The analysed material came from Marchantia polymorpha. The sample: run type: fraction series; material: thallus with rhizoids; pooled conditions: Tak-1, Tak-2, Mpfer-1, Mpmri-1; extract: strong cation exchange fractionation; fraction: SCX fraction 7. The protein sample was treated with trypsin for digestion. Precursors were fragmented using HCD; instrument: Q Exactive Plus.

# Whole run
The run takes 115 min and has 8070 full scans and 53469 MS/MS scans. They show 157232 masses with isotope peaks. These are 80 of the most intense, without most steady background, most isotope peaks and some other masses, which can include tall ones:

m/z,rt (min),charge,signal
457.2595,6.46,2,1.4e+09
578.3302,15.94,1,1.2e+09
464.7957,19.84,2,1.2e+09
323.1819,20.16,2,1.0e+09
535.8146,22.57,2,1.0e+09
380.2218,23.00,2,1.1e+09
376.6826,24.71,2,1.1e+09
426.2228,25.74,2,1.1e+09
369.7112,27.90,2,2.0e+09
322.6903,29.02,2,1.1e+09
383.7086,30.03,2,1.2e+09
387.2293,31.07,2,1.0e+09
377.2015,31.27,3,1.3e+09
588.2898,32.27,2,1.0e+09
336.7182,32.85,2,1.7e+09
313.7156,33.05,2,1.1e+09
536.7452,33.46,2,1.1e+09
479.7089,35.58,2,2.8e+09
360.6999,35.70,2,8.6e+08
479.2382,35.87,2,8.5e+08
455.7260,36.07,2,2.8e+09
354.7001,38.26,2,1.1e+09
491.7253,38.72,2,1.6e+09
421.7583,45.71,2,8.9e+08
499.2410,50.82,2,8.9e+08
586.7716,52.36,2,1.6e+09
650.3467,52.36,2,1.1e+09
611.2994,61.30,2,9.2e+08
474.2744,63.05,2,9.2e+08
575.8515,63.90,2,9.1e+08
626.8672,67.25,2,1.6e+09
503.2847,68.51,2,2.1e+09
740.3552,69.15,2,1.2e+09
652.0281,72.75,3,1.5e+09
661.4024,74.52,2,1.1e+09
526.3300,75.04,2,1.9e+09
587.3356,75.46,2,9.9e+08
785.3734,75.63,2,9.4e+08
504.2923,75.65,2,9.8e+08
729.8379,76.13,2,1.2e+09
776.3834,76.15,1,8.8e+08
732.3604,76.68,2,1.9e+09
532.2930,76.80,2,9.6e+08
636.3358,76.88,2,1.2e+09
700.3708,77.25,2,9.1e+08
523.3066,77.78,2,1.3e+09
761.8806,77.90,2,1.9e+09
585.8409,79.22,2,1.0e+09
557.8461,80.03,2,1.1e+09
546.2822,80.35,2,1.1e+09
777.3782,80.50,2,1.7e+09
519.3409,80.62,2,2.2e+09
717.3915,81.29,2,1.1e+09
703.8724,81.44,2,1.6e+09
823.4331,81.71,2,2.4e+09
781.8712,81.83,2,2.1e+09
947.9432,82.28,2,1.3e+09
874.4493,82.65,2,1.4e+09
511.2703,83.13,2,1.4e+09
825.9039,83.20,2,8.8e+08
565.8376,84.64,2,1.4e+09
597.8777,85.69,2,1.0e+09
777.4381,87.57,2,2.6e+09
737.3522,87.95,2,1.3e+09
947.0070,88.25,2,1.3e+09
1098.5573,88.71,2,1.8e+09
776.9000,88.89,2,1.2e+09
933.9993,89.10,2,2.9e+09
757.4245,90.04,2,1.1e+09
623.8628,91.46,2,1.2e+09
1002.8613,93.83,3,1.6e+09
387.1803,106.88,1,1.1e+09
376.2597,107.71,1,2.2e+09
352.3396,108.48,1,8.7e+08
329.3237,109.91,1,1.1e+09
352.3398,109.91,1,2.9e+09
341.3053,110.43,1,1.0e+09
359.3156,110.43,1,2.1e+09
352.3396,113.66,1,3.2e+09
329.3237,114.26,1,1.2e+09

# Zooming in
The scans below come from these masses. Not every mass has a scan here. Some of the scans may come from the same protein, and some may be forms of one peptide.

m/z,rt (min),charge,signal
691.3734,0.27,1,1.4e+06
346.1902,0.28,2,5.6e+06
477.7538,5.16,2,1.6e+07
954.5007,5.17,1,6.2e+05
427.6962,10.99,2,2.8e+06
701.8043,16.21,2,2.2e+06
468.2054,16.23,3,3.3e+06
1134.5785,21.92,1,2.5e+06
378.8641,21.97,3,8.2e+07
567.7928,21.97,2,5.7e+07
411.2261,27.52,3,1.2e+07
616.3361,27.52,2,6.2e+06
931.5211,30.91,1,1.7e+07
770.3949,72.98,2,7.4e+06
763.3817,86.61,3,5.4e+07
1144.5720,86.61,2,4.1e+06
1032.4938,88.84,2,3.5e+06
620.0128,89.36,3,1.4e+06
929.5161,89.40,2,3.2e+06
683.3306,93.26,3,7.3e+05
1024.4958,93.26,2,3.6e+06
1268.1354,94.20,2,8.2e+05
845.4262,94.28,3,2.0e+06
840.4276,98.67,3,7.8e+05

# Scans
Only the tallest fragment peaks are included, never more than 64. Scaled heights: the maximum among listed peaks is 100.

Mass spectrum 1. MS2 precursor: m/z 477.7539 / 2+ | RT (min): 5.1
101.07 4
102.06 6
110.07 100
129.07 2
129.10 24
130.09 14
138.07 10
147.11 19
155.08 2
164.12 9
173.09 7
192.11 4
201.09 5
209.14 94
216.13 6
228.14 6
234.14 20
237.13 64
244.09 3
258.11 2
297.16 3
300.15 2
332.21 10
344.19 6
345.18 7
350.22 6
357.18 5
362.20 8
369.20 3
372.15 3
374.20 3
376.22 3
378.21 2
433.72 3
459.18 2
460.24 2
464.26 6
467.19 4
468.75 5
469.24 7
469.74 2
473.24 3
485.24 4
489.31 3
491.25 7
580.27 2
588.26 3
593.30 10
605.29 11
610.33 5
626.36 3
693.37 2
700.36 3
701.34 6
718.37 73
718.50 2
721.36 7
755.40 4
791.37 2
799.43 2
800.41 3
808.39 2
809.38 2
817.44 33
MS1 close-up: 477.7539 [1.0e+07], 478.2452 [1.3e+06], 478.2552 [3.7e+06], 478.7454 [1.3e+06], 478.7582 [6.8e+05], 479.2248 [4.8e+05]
Best match: HVLNEQSK [99%]
Peak annotations:
  110.07 imm. H
  209.14 a_2
  718.37 y_6
  237.13 b_2
  817.44 y_7
  129.10 y_1-H2O
  234.14 y_2
  147.11 y_1
  130.09 y_1-NH3
  605.29 y_5
  332.21 b_3-H2O
  593.30 b_5
  362.20 y_3
  721.36 b_6
  469.24 p-NH3^2
  345.18 y_3-NH3
  491.25 y_4
  701.34 y_6-NH3
  350.22 b_3
  102.06 imm. E
  344.19 y_3-H2O
  228.14 internal-LN
  216.13 y_2-H2O
  464.26 b_4
  357.18 internal-LNE
  468.75 p-H2O^2
  101.07 imm. Q
  485.24 internal-LNEQ
  700.36 y_6-H2O
  297.16 b_5^2
  244.09 internal-NE
  473.24 y_4-H2O
  372.15 internal-NEQ
  800.41 y_7-NH3
  588.26 y_5-NH3
  808.39 b_7
  791.37 b_7-NH3
  799.43 y_7-H2O
  258.11 internal-EQ
  693.37 a_6
Probable co-eluting peptide: AEEHLTQK [z=2] - b_2 201.09, y_3 376.22, b_4 467.19, y_4 489.31, b_5 580.27, y_5 626.36, y_6 755.40, b_7 809.38

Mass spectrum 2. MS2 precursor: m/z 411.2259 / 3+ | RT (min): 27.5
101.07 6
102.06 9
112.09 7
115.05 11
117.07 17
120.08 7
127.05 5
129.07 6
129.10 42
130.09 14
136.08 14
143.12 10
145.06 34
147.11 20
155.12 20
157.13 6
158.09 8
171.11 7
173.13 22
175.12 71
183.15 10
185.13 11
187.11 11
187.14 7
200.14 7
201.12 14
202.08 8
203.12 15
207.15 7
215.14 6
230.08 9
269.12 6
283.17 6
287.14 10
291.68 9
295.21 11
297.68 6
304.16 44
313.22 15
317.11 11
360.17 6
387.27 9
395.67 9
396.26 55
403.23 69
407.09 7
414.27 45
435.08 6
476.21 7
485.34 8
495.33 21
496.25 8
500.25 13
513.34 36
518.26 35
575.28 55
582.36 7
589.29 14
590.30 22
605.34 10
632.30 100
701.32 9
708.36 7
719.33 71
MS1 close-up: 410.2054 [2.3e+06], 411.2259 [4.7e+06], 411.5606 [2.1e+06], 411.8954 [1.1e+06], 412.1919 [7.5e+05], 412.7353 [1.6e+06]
Best match: KALTVSGGDVER [99%]
Peak annotations:
  632.30 y_6
  175.12 y_1
  719.33 y_7
  403.23 y_3
  396.26 b_4-H2O
  575.28 y_5
  414.27 b_4
  304.16 y_2
  513.34 b_5
  518.26 y_4
  145.06 internal-SG
  173.13 internal-TV-CO
  495.33 b_5-H2O
  117.07 internal-SG-CO
  313.22 b_3
  201.12 internal-TV
  500.25 y_4-H2O
  115.05 internal-GG
  185.13 internal-AL
  187.11 internal-VS
  317.11 internal-SGGD
  295.21 b_3-H2O
  287.14 y_2-NH3
  230.08 internal-GGD
  701.32 y_7-H2O
  102.06 imm. E
  291.68 b_6-H2O^2
  158.09 y_1-NH3
  485.34 a_5
  202.08 internal-SGG
  112.09 imm. R-NH3
  200.14 b_2
  187.14 internal-LT-CO
  582.36 b_6-H2O
  215.14 internal-LT
  157.13 internal-AL-CO
  360.17 y_7^2
  127.05 internal-SG-H2O

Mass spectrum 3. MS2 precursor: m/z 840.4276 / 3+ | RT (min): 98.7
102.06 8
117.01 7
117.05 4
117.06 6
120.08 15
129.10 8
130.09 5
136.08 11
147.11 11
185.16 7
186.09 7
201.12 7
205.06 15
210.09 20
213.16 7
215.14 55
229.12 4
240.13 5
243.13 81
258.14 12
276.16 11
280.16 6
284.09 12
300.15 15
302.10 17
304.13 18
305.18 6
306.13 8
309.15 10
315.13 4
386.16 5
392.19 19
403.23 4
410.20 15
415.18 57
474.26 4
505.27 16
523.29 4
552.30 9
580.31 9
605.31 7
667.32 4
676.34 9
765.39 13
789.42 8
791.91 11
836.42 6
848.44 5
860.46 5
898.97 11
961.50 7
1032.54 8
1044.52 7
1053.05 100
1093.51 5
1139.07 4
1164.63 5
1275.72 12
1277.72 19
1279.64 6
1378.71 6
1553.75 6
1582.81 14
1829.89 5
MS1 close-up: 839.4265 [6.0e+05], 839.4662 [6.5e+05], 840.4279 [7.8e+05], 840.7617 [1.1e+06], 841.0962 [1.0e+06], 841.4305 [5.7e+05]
Best match: VLYEVFPMSFLVEQAGGQAFTGK picked at isotope +1 [90%]
Peak annotations:
  505.27 b_4
  120.08 imm. F
  410.20 y_9-NH3^2
  765.39 y_8
  147.11 y_1
  136.08 imm. Y
  129.10 y_1-H2O
  102.06 imm. E
  213.16 b_2
  185.16 a_2
  961.50 b_8-H2O
  305.18 y_3
  836.42 y_9
  130.09 y_1-NH3
  848.44 b_7
  1093.51 y_11
  523.29 y_5

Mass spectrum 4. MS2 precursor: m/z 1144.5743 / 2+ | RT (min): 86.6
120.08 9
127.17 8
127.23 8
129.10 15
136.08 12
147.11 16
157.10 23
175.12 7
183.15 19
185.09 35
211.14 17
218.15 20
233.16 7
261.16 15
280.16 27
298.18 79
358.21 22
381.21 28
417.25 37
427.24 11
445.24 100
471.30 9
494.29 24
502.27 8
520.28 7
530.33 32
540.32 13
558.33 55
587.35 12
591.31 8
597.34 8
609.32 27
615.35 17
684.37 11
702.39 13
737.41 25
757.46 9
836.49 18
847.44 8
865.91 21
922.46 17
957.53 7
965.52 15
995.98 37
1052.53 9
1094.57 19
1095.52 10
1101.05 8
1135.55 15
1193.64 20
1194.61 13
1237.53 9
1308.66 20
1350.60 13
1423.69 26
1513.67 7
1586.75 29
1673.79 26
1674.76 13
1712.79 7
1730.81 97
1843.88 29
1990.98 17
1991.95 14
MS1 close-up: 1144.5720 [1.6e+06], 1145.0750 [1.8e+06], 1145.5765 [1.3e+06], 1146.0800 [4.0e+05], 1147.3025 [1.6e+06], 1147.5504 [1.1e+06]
Best match: SPIFLGSYDDVEEVKDLYAK [99%]
Peak annotations:
  445.24 b_4
  1730.81 y_15
  298.18 b_3
  558.33 b_5
  417.25 a_4
  995.98 y_17^2
  185.09 b_2
  530.33 a_5
  1843.88 y_16
  1586.75 y_13
  381.21 y_3
  280.16 b_3-H2O
  609.32 y_5
  1673.79 y_14
  1423.69 y_12
  737.41 y_6
  494.29 y_4
  157.10 a_2
  358.21 internal-PIF
  865.91 y_15^2
  1193.64 y_10
  218.15 y_2
  1308.66 y_11
  1094.57 y_9
  183.15 internal-PI-CO
  836.49 y_7
  211.14 internal-PI
  922.46 y_16^2
  615.35 b_6
  1990.98 y_17
  147.11 y_1
  261.16 internal-IF
  1135.55 p-H2O^2
  965.52 y_8
  129.10 y_1-H2O
  540.32 b_5-H2O
  702.39 b_7
  136.08 imm. Y
  427.24 b_4-H2O
  684.37 b_7-H2O
  471.30 internal-PIFL
  120.08 imm. F
  1052.53 y_18^2
  847.44 b_8-H2O
  591.31 y_5-H2O
  597.34 b_6-H2O
  1101.05 y_19^2
  520.28 internal-KDLY
  1712.79 y_15-H2O
  233.16 internal-IF-CO

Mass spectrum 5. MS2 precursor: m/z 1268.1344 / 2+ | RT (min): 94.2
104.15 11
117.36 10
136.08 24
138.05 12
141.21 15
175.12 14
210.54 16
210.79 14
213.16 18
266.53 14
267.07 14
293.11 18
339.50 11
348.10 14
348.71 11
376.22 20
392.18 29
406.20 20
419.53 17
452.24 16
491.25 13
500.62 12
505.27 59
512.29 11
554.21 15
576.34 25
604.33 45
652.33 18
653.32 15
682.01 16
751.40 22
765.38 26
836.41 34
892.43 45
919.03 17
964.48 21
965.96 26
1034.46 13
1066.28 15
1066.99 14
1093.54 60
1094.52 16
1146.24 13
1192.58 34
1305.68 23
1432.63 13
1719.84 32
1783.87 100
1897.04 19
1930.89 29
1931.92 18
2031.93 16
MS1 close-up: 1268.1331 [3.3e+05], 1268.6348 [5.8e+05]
Best match: VLYEVFPM(ox)SFLVEQAGGQAFTGK picked at isotope +1 [95%]
Peak annotations:
  1783.87 y_17
  1093.54 y_11
  505.27 b_4
  892.43 y_17^2
  604.33 b_5
  836.41 y_9
  1192.58 y_12
  392.18 internal-YEV
  1930.89 y_18
  765.38 y_8
  965.96 y_18^2
  576.34 a_5
  136.08 imm. Y
  1305.68 y_13
  751.40 b_6
  964.48 y_10
  376.22 b_3
  406.20 internal-LYE
  293.11 internal-YE
  213.16 b_2
  452.24 y_4

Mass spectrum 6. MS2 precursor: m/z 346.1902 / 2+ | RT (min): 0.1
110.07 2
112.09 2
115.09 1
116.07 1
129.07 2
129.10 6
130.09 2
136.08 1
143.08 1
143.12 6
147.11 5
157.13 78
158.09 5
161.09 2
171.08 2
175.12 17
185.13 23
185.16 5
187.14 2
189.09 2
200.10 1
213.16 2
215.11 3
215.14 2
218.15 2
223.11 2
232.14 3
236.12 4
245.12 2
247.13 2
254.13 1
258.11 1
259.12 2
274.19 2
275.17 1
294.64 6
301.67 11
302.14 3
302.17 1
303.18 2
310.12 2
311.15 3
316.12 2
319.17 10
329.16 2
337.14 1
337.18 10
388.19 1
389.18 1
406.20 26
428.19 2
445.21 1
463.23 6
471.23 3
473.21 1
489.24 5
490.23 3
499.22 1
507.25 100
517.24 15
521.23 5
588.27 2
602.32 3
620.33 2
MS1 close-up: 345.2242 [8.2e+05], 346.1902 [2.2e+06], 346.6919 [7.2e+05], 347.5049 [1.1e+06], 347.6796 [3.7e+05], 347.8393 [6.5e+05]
Best match: ALTSSGR [99%]
Peak annotations:
  507.25 y_5
  157.13 a_2
  406.20 y_4
  185.13 b_2
  175.12 y_1
  301.67 y_6-H2O^2
  319.17 y_3
  337.18 p-H2O^2
  158.09 y_1-NH3
  489.24 y_5-H2O
  602.32 y_6-H2O
  232.14 y_2
  490.23 y_5-NH3
  215.11 y_2-NH3
  302.14 y_3-NH3
  245.12 y_5-H2O^2
  189.09 internal-TS
  112.09 imm. R-NH3
  215.14 internal-LT
  187.14 internal-LT-CO
  620.33 y_6
  171.08 internal-TS-H2O
  161.09 internal-TS-CO
  302.17 internal-LTS
  388.19 y_4-H2O
  254.13 y_5^2
  389.18 y_4-NH3

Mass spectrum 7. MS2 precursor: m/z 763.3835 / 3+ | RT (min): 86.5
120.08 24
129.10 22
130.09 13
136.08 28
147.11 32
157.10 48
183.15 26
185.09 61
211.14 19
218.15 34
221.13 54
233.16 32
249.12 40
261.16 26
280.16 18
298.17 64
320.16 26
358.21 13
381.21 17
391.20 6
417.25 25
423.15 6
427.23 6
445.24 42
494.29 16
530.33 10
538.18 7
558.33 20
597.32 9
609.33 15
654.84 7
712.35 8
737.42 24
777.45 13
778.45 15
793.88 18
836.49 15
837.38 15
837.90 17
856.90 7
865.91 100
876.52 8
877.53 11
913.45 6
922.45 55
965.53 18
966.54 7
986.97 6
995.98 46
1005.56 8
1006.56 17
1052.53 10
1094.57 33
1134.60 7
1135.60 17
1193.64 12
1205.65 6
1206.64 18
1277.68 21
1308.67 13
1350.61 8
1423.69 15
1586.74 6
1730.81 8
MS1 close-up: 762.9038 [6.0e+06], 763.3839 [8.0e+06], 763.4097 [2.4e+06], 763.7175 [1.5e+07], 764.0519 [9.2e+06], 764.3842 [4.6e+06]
Same neutral mass as scan 4, at another charge and at about the same time. Shared peaks include that scan's y_11, y_12, y_13, y_15, y_15^2, y_16^2, y_17^2 and y_18^2.
Best match: SPIFLGSYDDVEEVKDLYAK [99%]
Peak annotations:
  865.91 y_15^2
  298.17 b_3
  185.09 b_2
  922.45 y_16^2
  157.10 a_2
  995.98 y_17^2
  445.24 b_4
  218.15 y_2
  1094.57 y_9
  233.16 internal-IF-CO
  147.11 y_1
  136.08 imm. Y
  261.16 internal-IF
  183.15 internal-PI-CO
  417.25 a_4
  737.42 y_6
  120.08 imm. F
  129.10 y_1-H2O
  558.33 b_5
  211.14 internal-PI
  965.53 y_8
  280.16 b_3-H2O
  793.88 y_13^2
  381.21 y_3
  494.29 y_4
  609.33 y_5
  836.49 y_7
  1423.69 y_12
  130.09 y_1-NH3
  358.21 internal-PIF
  1308.67 y_11
  1193.64 y_10
  530.33 a_5
  1052.53 y_18^2
  597.32 y_10^2
  712.35 y_12^2
  1730.81 y_15
  654.84 y_11^2
  856.90 y_15-H2O^2
  986.97 y_17-H2O^2
  913.45 y_16-H2O^2
  423.15 internal-GSYD
  427.23 b_4-H2O
  1586.74 y_13
Probable co-eluting peptide: TFAAEEVSSMVLIK [z=2] - b_2 249.12, b_3 320.16, b_4 391.20, y_7 777.45, y_8 876.52, y_9 1005.56, y_10 1134.60, y_11 1205.65

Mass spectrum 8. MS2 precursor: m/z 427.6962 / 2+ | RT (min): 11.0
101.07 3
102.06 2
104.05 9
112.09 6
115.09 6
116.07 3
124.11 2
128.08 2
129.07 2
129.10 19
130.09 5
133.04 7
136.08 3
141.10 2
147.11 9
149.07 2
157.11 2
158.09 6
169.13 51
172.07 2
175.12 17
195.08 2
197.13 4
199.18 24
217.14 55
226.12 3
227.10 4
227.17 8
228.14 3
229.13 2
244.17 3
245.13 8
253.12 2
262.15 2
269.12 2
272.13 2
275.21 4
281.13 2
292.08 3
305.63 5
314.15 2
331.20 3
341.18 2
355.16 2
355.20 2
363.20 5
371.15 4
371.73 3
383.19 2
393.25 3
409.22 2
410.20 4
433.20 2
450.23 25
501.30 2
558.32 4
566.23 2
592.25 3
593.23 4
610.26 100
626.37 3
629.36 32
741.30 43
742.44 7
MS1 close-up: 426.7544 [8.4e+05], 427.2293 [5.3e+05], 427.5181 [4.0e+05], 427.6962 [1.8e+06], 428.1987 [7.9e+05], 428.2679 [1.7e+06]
Best match: IMC(cam)STSR [99%]
Peak annotations:
  610.26 y_5
  217.14 a_2
  741.30 y_6
  450.23 y_4
  175.12 y_1
  104.05 imm. M
  245.13 b_2
  133.04 imm. C(cam)
  112.09 imm. R-NH3
  158.09 y_1-NH3
  363.20 y_3
  305.63 y_5^2
  371.15 y_6^2
  593.23 b_5
  592.25 y_5-H2O
  292.08 internal-MC(cam)
  262.15 y_2
  157.11 y_1-H2O
  433.20 y_4-NH3

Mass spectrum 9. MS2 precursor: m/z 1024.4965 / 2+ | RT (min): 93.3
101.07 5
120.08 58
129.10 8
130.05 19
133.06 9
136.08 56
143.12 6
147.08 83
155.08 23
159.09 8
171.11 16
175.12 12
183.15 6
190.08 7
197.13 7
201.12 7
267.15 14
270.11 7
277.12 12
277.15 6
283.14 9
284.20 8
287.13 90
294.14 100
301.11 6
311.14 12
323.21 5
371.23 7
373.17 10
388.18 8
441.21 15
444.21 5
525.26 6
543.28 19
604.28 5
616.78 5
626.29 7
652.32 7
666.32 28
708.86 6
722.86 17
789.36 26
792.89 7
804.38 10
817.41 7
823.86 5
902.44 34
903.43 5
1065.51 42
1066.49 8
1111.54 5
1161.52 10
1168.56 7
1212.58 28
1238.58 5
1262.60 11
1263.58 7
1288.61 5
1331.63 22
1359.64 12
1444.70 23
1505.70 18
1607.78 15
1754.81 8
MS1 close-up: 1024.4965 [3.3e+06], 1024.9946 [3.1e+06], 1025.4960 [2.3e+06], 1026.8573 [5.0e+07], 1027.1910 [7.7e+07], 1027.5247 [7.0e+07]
Best match: VALSGDPPKDMGYLYFFQ [99%]
Peak annotations:
  294.14 y_2
  147.08 y_1
  120.08 imm. F
  136.08 imm. Y
  666.32 b_13^2
  1444.70 b_14
  1331.63 b_13
  543.28 b_6
  130.05 y_1-NH3
  1505.70 y_12
  722.86 b_14^2
  171.11 b_2
  441.21 y_3
  1607.78 b_15
  311.14 internal-YF
  277.12 y_2-NH3
  373.17 internal-LSGD
  804.38 b_15^2
  283.14 internal-YF-CO
  1754.81 b_16
  284.20 b_3
  270.11 internal-GDP
  626.29 internal-PPKDMG
  1168.56 b_12
  201.12 internal-LS
  371.23 b_4
  525.26 b_6-H2O
  143.12 a_2
  277.15 internal-YL
  101.07 imm. Q
  323.21 internal-PPK
  1111.54 b_11
  604.28 y_4

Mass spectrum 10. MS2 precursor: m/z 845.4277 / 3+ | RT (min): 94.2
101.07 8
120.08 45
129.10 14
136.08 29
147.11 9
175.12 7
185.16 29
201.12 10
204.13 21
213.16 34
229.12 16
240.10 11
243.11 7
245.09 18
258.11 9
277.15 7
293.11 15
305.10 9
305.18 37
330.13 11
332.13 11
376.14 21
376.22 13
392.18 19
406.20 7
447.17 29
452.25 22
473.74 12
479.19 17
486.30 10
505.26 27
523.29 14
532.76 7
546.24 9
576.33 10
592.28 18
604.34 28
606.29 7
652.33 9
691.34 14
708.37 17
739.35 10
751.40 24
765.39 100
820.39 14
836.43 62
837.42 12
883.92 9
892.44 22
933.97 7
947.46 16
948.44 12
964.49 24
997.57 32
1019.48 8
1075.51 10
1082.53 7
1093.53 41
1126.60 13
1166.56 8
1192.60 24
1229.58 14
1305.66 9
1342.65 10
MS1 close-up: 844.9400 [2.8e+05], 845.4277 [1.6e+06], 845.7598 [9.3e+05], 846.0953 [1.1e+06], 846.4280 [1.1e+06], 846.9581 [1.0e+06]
Best match: VLYEVFPM(ox)SFLVEQAGGQAFTGK [99%]
Peak annotations:
  765.39 y_8
  836.43 y_9
  120.08 imm. F
  1093.53 y_11
  305.18 y_3
  213.16 b_2
  185.16 a_2
  136.08 imm. Y
  604.34 b_5
  505.26 b_4
  751.40 b_6
  964.49 y_10
  1192.60 y_12
  892.44 y_17^2
  452.25 y_4
  204.13 y_2
  392.18 internal-YEV
  245.09 internal-PM(ox)
  592.28 internal-PM(ox)SFL
  479.19 internal-FPM(ox)S
  708.37 y_7
  947.46 y_10-NH3
  229.12 internal-EV
  293.11 internal-YE
  129.10 y_1-H2O
  691.34 y_7-NH3
  523.29 y_5
  376.22 b_3
  473.74 y_10-H2O^2
  332.13 internal-PM(ox)S
  240.10 internal-EQ-H2O
  201.12 internal-EV-CO
  1075.51 y_11-H2O
  576.33 a_5
  258.11 internal-EQ
  147.11 y_1
  883.92 y_17-NH3^2
  101.07 imm. Q
  406.20 internal-LYE
  243.11 internal-GGQ
  1082.53 b_9
  277.15 internal-LY

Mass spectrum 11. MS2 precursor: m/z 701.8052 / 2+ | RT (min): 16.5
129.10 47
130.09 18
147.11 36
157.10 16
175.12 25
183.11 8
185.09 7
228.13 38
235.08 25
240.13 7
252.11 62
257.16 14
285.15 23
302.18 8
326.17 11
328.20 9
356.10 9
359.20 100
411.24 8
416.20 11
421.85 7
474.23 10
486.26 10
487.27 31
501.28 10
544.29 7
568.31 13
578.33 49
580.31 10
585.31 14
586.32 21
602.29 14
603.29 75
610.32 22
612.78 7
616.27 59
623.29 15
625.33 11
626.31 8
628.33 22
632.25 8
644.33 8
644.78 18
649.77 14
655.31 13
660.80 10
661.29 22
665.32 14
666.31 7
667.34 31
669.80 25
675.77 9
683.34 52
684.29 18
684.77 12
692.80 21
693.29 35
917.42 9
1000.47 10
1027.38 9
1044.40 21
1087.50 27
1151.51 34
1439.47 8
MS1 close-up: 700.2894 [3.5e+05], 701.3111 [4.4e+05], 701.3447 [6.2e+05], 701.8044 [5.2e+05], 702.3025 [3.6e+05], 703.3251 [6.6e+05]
Best match: NHSM(ox)NSLEDPSR [99%]
Peak annotations:
  359.20 y_3
  252.11 b_2
  693.29 p-NH3^2
  1151.51 y_10
  1087.50 y_10-CH4SO
  235.08 b_2-NH3
  175.12 y_1
  669.80 p-CH4SO^2
  1044.40 b_9
  692.80 p-H2O^2
  644.78 y_11^2
  474.23 y_4
  1000.47 y_9-CH4SO
  917.42 y_8
  1027.38 b_9-NH3
  612.78 y_11-CH4SO^2

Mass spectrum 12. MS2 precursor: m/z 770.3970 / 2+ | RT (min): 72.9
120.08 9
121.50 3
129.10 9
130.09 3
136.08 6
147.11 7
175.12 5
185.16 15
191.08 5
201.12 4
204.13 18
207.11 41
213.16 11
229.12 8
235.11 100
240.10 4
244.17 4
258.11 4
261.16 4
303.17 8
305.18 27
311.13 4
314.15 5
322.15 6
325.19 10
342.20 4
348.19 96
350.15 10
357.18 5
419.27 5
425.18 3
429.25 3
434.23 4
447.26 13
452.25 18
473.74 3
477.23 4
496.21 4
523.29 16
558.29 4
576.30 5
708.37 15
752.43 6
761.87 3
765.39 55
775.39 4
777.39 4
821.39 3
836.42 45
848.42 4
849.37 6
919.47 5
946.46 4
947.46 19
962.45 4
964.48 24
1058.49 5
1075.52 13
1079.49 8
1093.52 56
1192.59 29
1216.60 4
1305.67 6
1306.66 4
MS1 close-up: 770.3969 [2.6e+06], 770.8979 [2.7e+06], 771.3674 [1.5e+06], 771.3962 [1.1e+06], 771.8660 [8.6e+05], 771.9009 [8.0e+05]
Compared with scan 10, the neutral mass is about 994.48 Da lighter. The peaks in common include that scan's y_4, y_5, y_7, y_8, y_9, y_10, y_11 and y_12.
Best match: SFLVEQAGGQAFTGK [99%]
Peak annotations:
  235.11 b_2
  348.19 b_3
  1093.52 y_11
  765.39 y_8
  836.42 y_9
  207.11 a_2
  1192.59 y_12
  305.18 y_3
  964.48 y_10
  947.46 y_10-NH3
  204.13 y_2
  452.25 y_4
  523.29 y_5
  708.37 y_7
  185.16 internal-LV-CO
  447.26 b_4
  1075.52 y_11-H2O
  213.16 internal-LV
  120.08 imm. F
  129.10 y_1-H2O
  229.12 internal-VE
  147.11 y_1
  1305.67 y_13
  314.15 internal-QAGG
  357.18 internal-VEQ
  576.30 b_5
  240.10 internal-EQ-H2O
  258.11 internal-EQ
  201.12 internal-VE-CO
  342.20 internal-LVE
  775.39 b_7
  558.29 b_5-H2O
  434.23 y_4-H2O
  261.16 internal-FL
  473.74 y_10-H2O^2
  429.25 b_4-H2O
  761.87 p-NH3^2
  130.09 y_1-NH3

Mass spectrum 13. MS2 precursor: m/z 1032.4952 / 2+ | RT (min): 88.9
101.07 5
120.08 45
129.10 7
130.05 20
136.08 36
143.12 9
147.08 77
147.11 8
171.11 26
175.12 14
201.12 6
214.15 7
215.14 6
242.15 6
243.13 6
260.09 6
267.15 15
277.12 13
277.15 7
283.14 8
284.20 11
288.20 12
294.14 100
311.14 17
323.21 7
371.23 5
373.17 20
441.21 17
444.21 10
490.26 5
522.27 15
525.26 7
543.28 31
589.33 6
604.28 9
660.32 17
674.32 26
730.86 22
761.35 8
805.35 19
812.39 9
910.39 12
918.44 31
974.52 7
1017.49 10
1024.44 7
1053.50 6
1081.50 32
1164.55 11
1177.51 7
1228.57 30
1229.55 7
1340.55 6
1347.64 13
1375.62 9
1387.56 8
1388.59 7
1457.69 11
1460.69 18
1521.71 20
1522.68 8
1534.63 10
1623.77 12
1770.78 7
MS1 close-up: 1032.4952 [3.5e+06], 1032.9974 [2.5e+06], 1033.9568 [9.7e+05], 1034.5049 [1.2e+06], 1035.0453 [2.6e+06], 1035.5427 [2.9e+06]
Relative to scan 9, the neutral mass is about 16.00 Da heavier. The peaks in common include that scan's b_2, b_3, b_4, b_6, y_1, y_2, y_3 and y_4. Shifted by that mass, divided by the ion's charge: scan 9's b_13 to 1347.64, b_13^2 to 674.32, b_14 to 1460.69, b_14^2 to 730.86, b_15 to 1623.77.
Best match: VALSGDPPKDM(ox)GYLYFFQ [95%]
Peak annotations:
  294.14 y_2
  147.08 y_1
  120.08 imm. F
  136.08 imm. Y
  543.28 b_6
  674.32 b_13^2
  171.11 b_2
  730.86 b_14^2
  1521.71 y_12
  130.05 y_1-NH3
  373.17 internal-LSGD
  1460.69 b_14
  441.21 y_3
  311.14 internal-YF
  1347.64 b_13
  277.12 y_2-NH3
  1623.77 b_15
  284.20 b_3
  812.39 b_15^2
  604.28 y_4
  143.12 a_2
  761.35 y_12^2
  283.14 internal-YF-CO
  323.21 internal-PPK
  277.15 internal-YL
  525.26 b_6-H2O
  260.09 internal-SGD
  201.12 internal-LS
  371.23 b_4
  101.07 imm. Q

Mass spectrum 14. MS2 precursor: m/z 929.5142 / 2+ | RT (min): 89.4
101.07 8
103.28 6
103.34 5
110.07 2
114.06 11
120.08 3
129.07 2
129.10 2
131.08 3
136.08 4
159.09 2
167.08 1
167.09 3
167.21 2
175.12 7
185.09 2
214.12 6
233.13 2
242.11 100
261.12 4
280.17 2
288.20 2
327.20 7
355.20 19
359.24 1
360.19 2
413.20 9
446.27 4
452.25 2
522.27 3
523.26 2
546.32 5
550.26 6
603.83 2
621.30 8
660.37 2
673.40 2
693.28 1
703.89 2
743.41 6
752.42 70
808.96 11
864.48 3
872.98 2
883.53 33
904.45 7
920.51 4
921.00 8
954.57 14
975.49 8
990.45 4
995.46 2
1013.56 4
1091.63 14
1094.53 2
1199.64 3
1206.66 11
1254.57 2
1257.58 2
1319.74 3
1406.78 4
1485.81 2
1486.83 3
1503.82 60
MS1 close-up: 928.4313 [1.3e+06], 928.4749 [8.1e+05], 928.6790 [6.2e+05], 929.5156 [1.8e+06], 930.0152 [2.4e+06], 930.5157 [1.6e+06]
Best match: (ac)-AQIPSLDHAPINLSALR [99%]
Peak annotations:
  242.11 b_2
  752.42 y_14^2
  1503.82 y_14
  883.53 y_8
  355.20 b_3
  1091.63 y_10
  954.57 y_9
  1206.66 y_11
  114.06 b_1
  808.96 y_15^2
  413.20 internal-PSLD
  921.00 p-NH3^2
  101.07 imm. Q
  975.49 b_9
  621.30 internal-PSLDHA
  327.20 a_3
  175.12 y_1
  904.45 b_8
  743.41 y_14-H2O^2
  214.12 a_2
  550.26 internal-PSLDH
  546.32 y_10^2
  1406.78 y_13
  920.51 p-H2O^2
  446.27 y_4
  1319.74 y_12
  872.98 y_16^2
  1485.81 y_14-H2O
  673.40 y_6
  660.37 y_12^2
  603.83 y_11^2
  452.25 b_4
  185.09 internal-PS
  703.89 y_13^2
  288.20 y_2
  110.07 imm. H
  359.24 y_3

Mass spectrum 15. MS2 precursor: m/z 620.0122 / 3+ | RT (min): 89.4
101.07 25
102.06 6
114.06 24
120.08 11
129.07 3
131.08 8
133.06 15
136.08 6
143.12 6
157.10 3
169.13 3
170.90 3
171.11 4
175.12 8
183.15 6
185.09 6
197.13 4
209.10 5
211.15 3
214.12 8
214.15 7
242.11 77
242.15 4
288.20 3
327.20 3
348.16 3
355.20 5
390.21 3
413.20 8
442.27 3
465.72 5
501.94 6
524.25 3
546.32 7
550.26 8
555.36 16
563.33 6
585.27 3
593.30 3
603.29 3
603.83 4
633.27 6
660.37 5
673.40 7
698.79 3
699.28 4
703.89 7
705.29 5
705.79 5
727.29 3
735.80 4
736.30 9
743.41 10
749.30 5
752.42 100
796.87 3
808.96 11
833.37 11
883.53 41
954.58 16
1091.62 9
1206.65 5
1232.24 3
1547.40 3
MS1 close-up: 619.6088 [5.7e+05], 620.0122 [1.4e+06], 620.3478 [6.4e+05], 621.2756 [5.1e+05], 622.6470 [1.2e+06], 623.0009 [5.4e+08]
The same neutral mass as scan 14, at another charge and at about the same time. Recurring here: that scan's y_10, y_10^2, y_11, y_11^2, y_12^2, y_13^2, y_14^2 and y_15^2.
Best match: (ac)-AQIPSLDHAPINLSALR [99%]
Peak annotations:
  752.42 y_14^2
  242.11 b_2
  883.53 y_8
  101.07 imm. Q
  114.06 b_1
  954.58 y_9
  808.96 y_15^2
  743.41 y_14-H2O^2
  1091.62 y_10
  550.26 internal-PSLDH
  413.20 internal-PSLD
  214.12 a_2
  175.12 y_1
  703.89 y_13^2
  546.32 y_10^2
  673.40 y_6
  214.15 internal-QI-CO
  185.09 internal-PS
  501.94 y_14^3
  183.15 internal-IP-CO
  1206.65 y_11
  660.37 y_12^2
  209.10 internal-HA
  355.20 b_3
  242.15 internal-QI
  603.83 y_11^2
  442.27 y_8^2
  327.20 a_3
  288.20 y_2
  211.15 internal-IP
  157.10 internal-PS-CO

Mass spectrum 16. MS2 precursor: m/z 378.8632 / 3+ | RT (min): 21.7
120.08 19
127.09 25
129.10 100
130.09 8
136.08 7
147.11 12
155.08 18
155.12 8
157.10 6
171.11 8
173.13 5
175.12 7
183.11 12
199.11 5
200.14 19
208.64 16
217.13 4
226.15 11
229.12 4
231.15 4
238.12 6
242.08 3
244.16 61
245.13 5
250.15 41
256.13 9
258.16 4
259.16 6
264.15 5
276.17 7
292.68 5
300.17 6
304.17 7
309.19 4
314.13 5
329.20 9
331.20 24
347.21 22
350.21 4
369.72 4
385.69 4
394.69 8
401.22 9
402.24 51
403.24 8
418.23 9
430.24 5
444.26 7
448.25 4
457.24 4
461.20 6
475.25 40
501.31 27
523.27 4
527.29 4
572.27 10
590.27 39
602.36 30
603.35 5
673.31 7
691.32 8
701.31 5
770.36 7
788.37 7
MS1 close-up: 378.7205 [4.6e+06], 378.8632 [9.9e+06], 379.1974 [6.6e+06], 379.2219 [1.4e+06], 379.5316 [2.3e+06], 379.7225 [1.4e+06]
Best match: AKFPTDGSSPK [99%]
Peak annotations:
  129.10 y_1-H2O
  244.16 y_2
  475.25 y_5
  590.27 y_6
  331.20 y_3
  347.21 b_3
  120.08 imm. F
  200.14 b_2
  147.11 y_1
  183.11 b_2-NH3
  226.15 y_2-H2O
  572.27 y_6-H2O
  418.23 y_4
  329.20 b_3-H2O
  171.11 internal-PT-CO
  130.09 y_1-NH3
  394.69 y_8^2
  691.32 y_7
  788.37 y_8
  770.36 y_8-H2O
  444.26 b_4
  673.31 y_7-H2O
  276.17 internal-KF
  461.20 internal-FPTD
  157.10 y_3-H2O^2
  199.11 internal-PT
  314.13 internal-PTD
  245.13 internal-FP
  264.15 b_5-H2O^2
  457.24 y_5-H2O
  229.12 y_5-H2O^2
  217.13 internal-FP-CO
  523.27 y_10-H2O^2
  527.29 b_5-H2O
  385.69 y_8-H2O^2
Probable co-eluting peptide: GPTVAGVR [z=2] - b_2 155.08, y_1 175.12, b_3 256.13, y_4 402.24, y_5 501.31, y_6 602.36

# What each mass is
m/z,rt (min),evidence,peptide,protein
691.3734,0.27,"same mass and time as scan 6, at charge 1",ALTSSGR,"Fructose-1,6-bisphosphatase, cytosolic (A0A176WS00)"
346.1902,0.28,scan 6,ALTSSGR,"Fructose-1,6-bisphosphatase, cytosolic (A0A176WS00)"
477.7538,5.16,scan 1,HVLNEQSK,"Fructose-1,6-bisphosphatase, cytosolic (A0A176WS00)"
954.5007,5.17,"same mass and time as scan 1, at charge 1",HVLNEQSK,"Fructose-1,6-bisphosphatase, cytosolic (A0A176WS00)"
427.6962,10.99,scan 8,IMC(cam)STSR,Ubiquitin carboxyl-terminal hydrolase (A0A176VP45)
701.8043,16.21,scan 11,NHSM(ox)NSLEDPSR,Ubiquitin carboxyl-terminal hydrolase (A0A176VP45)
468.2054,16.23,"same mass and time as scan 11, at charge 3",NHSM(ox)NSLEDPSR,Ubiquitin carboxyl-terminal hydrolase (A0A176VP45)
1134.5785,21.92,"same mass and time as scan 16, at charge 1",AKFPTDGSSPK,"Fructose-1,6-bisphosphatase, cytosolic (A0A176WS00)"
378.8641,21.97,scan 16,AKFPTDGSSPK,"Fructose-1,6-bisphosphatase, cytosolic (A0A176WS00)"
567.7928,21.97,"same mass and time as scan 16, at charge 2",AKFPTDGSSPK,"Fructose-1,6-bisphosphatase, cytosolic (A0A176WS00)"
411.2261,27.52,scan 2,KALTVSGGDVER,Ubiquitin carboxyl-terminal hydrolase (A0A176VP45)
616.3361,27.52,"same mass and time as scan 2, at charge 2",KALTVSGGDVER,Ubiquitin carboxyl-terminal hydrolase (A0A176VP45)
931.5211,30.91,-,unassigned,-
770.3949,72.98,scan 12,SFLVEQAGGQAFTGK,"Fructose-1,6-bisphosphatase, cytosolic (A0A176WS00)"
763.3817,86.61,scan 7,SPIFLGSYDDVEEVKDLYAK,"Fructose-1,6-bisphosphatase, cytosolic (A0A176WS00)"
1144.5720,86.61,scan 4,SPIFLGSYDDVEEVKDLYAK,"Fructose-1,6-bisphosphatase, cytosolic (A0A176WS00)"
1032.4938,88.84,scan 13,VALSGDPPKDM(ox)GYLYFFQ,Ubiquitin carboxyl-terminal hydrolase (A0A176VP45)
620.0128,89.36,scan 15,(ac)-AQIPSLDHAPINLSALR,SM/Sec1-family protein (A0AAF6BA78)
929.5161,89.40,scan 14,(ac)-AQIPSLDHAPINLSALR,SM/Sec1-family protein (A0AAF6BA78)
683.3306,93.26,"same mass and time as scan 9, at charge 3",VALSGDPPKDMGYLYFFQ,Ubiquitin carboxyl-terminal hydrolase (A0A176VP45)
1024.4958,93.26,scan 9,VALSGDPPKDMGYLYFFQ,Ubiquitin carboxyl-terminal hydrolase (A0A176VP45)
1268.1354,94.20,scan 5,VLYEVFPM(ox)SFLVEQAGGQAFTGK picked at isotope +1,"Fructose-1,6-bisphosphatase, cytosolic (A0A176WS00)"
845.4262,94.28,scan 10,VLYEVFPM(ox)SFLVEQAGGQAFTGK,"Fructose-1,6-bisphosphatase, cytosolic (A0A176WS00)"
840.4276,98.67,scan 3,VLYEVFPMSFLVEQAGGQAFTGK picked at isotope +1,"Fructose-1,6-bisphosphatase, cytosolic (A0A176WS00)"

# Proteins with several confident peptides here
- Scans 1, 3, 4, 5, 6, 7, 10, 12 and 16: 6 peptides of Fructose-1,6-bisphosphatase, cytosolic (AXG93_4491s1030, A0A176WS00). These scans cover residues 18-25, 87-93, 233-243, 280-302 and 317-336 of its 338 residues.
- Scans 2, 8, 9, 11 and 13: 4 peptides of Ubiquitin carboxyl-terminal hydrolase (AXG93_2381s1230, A0A176VP45). These scans cover residues 442-453, 463-469, 708-719 and 795-812 of its 816 residues.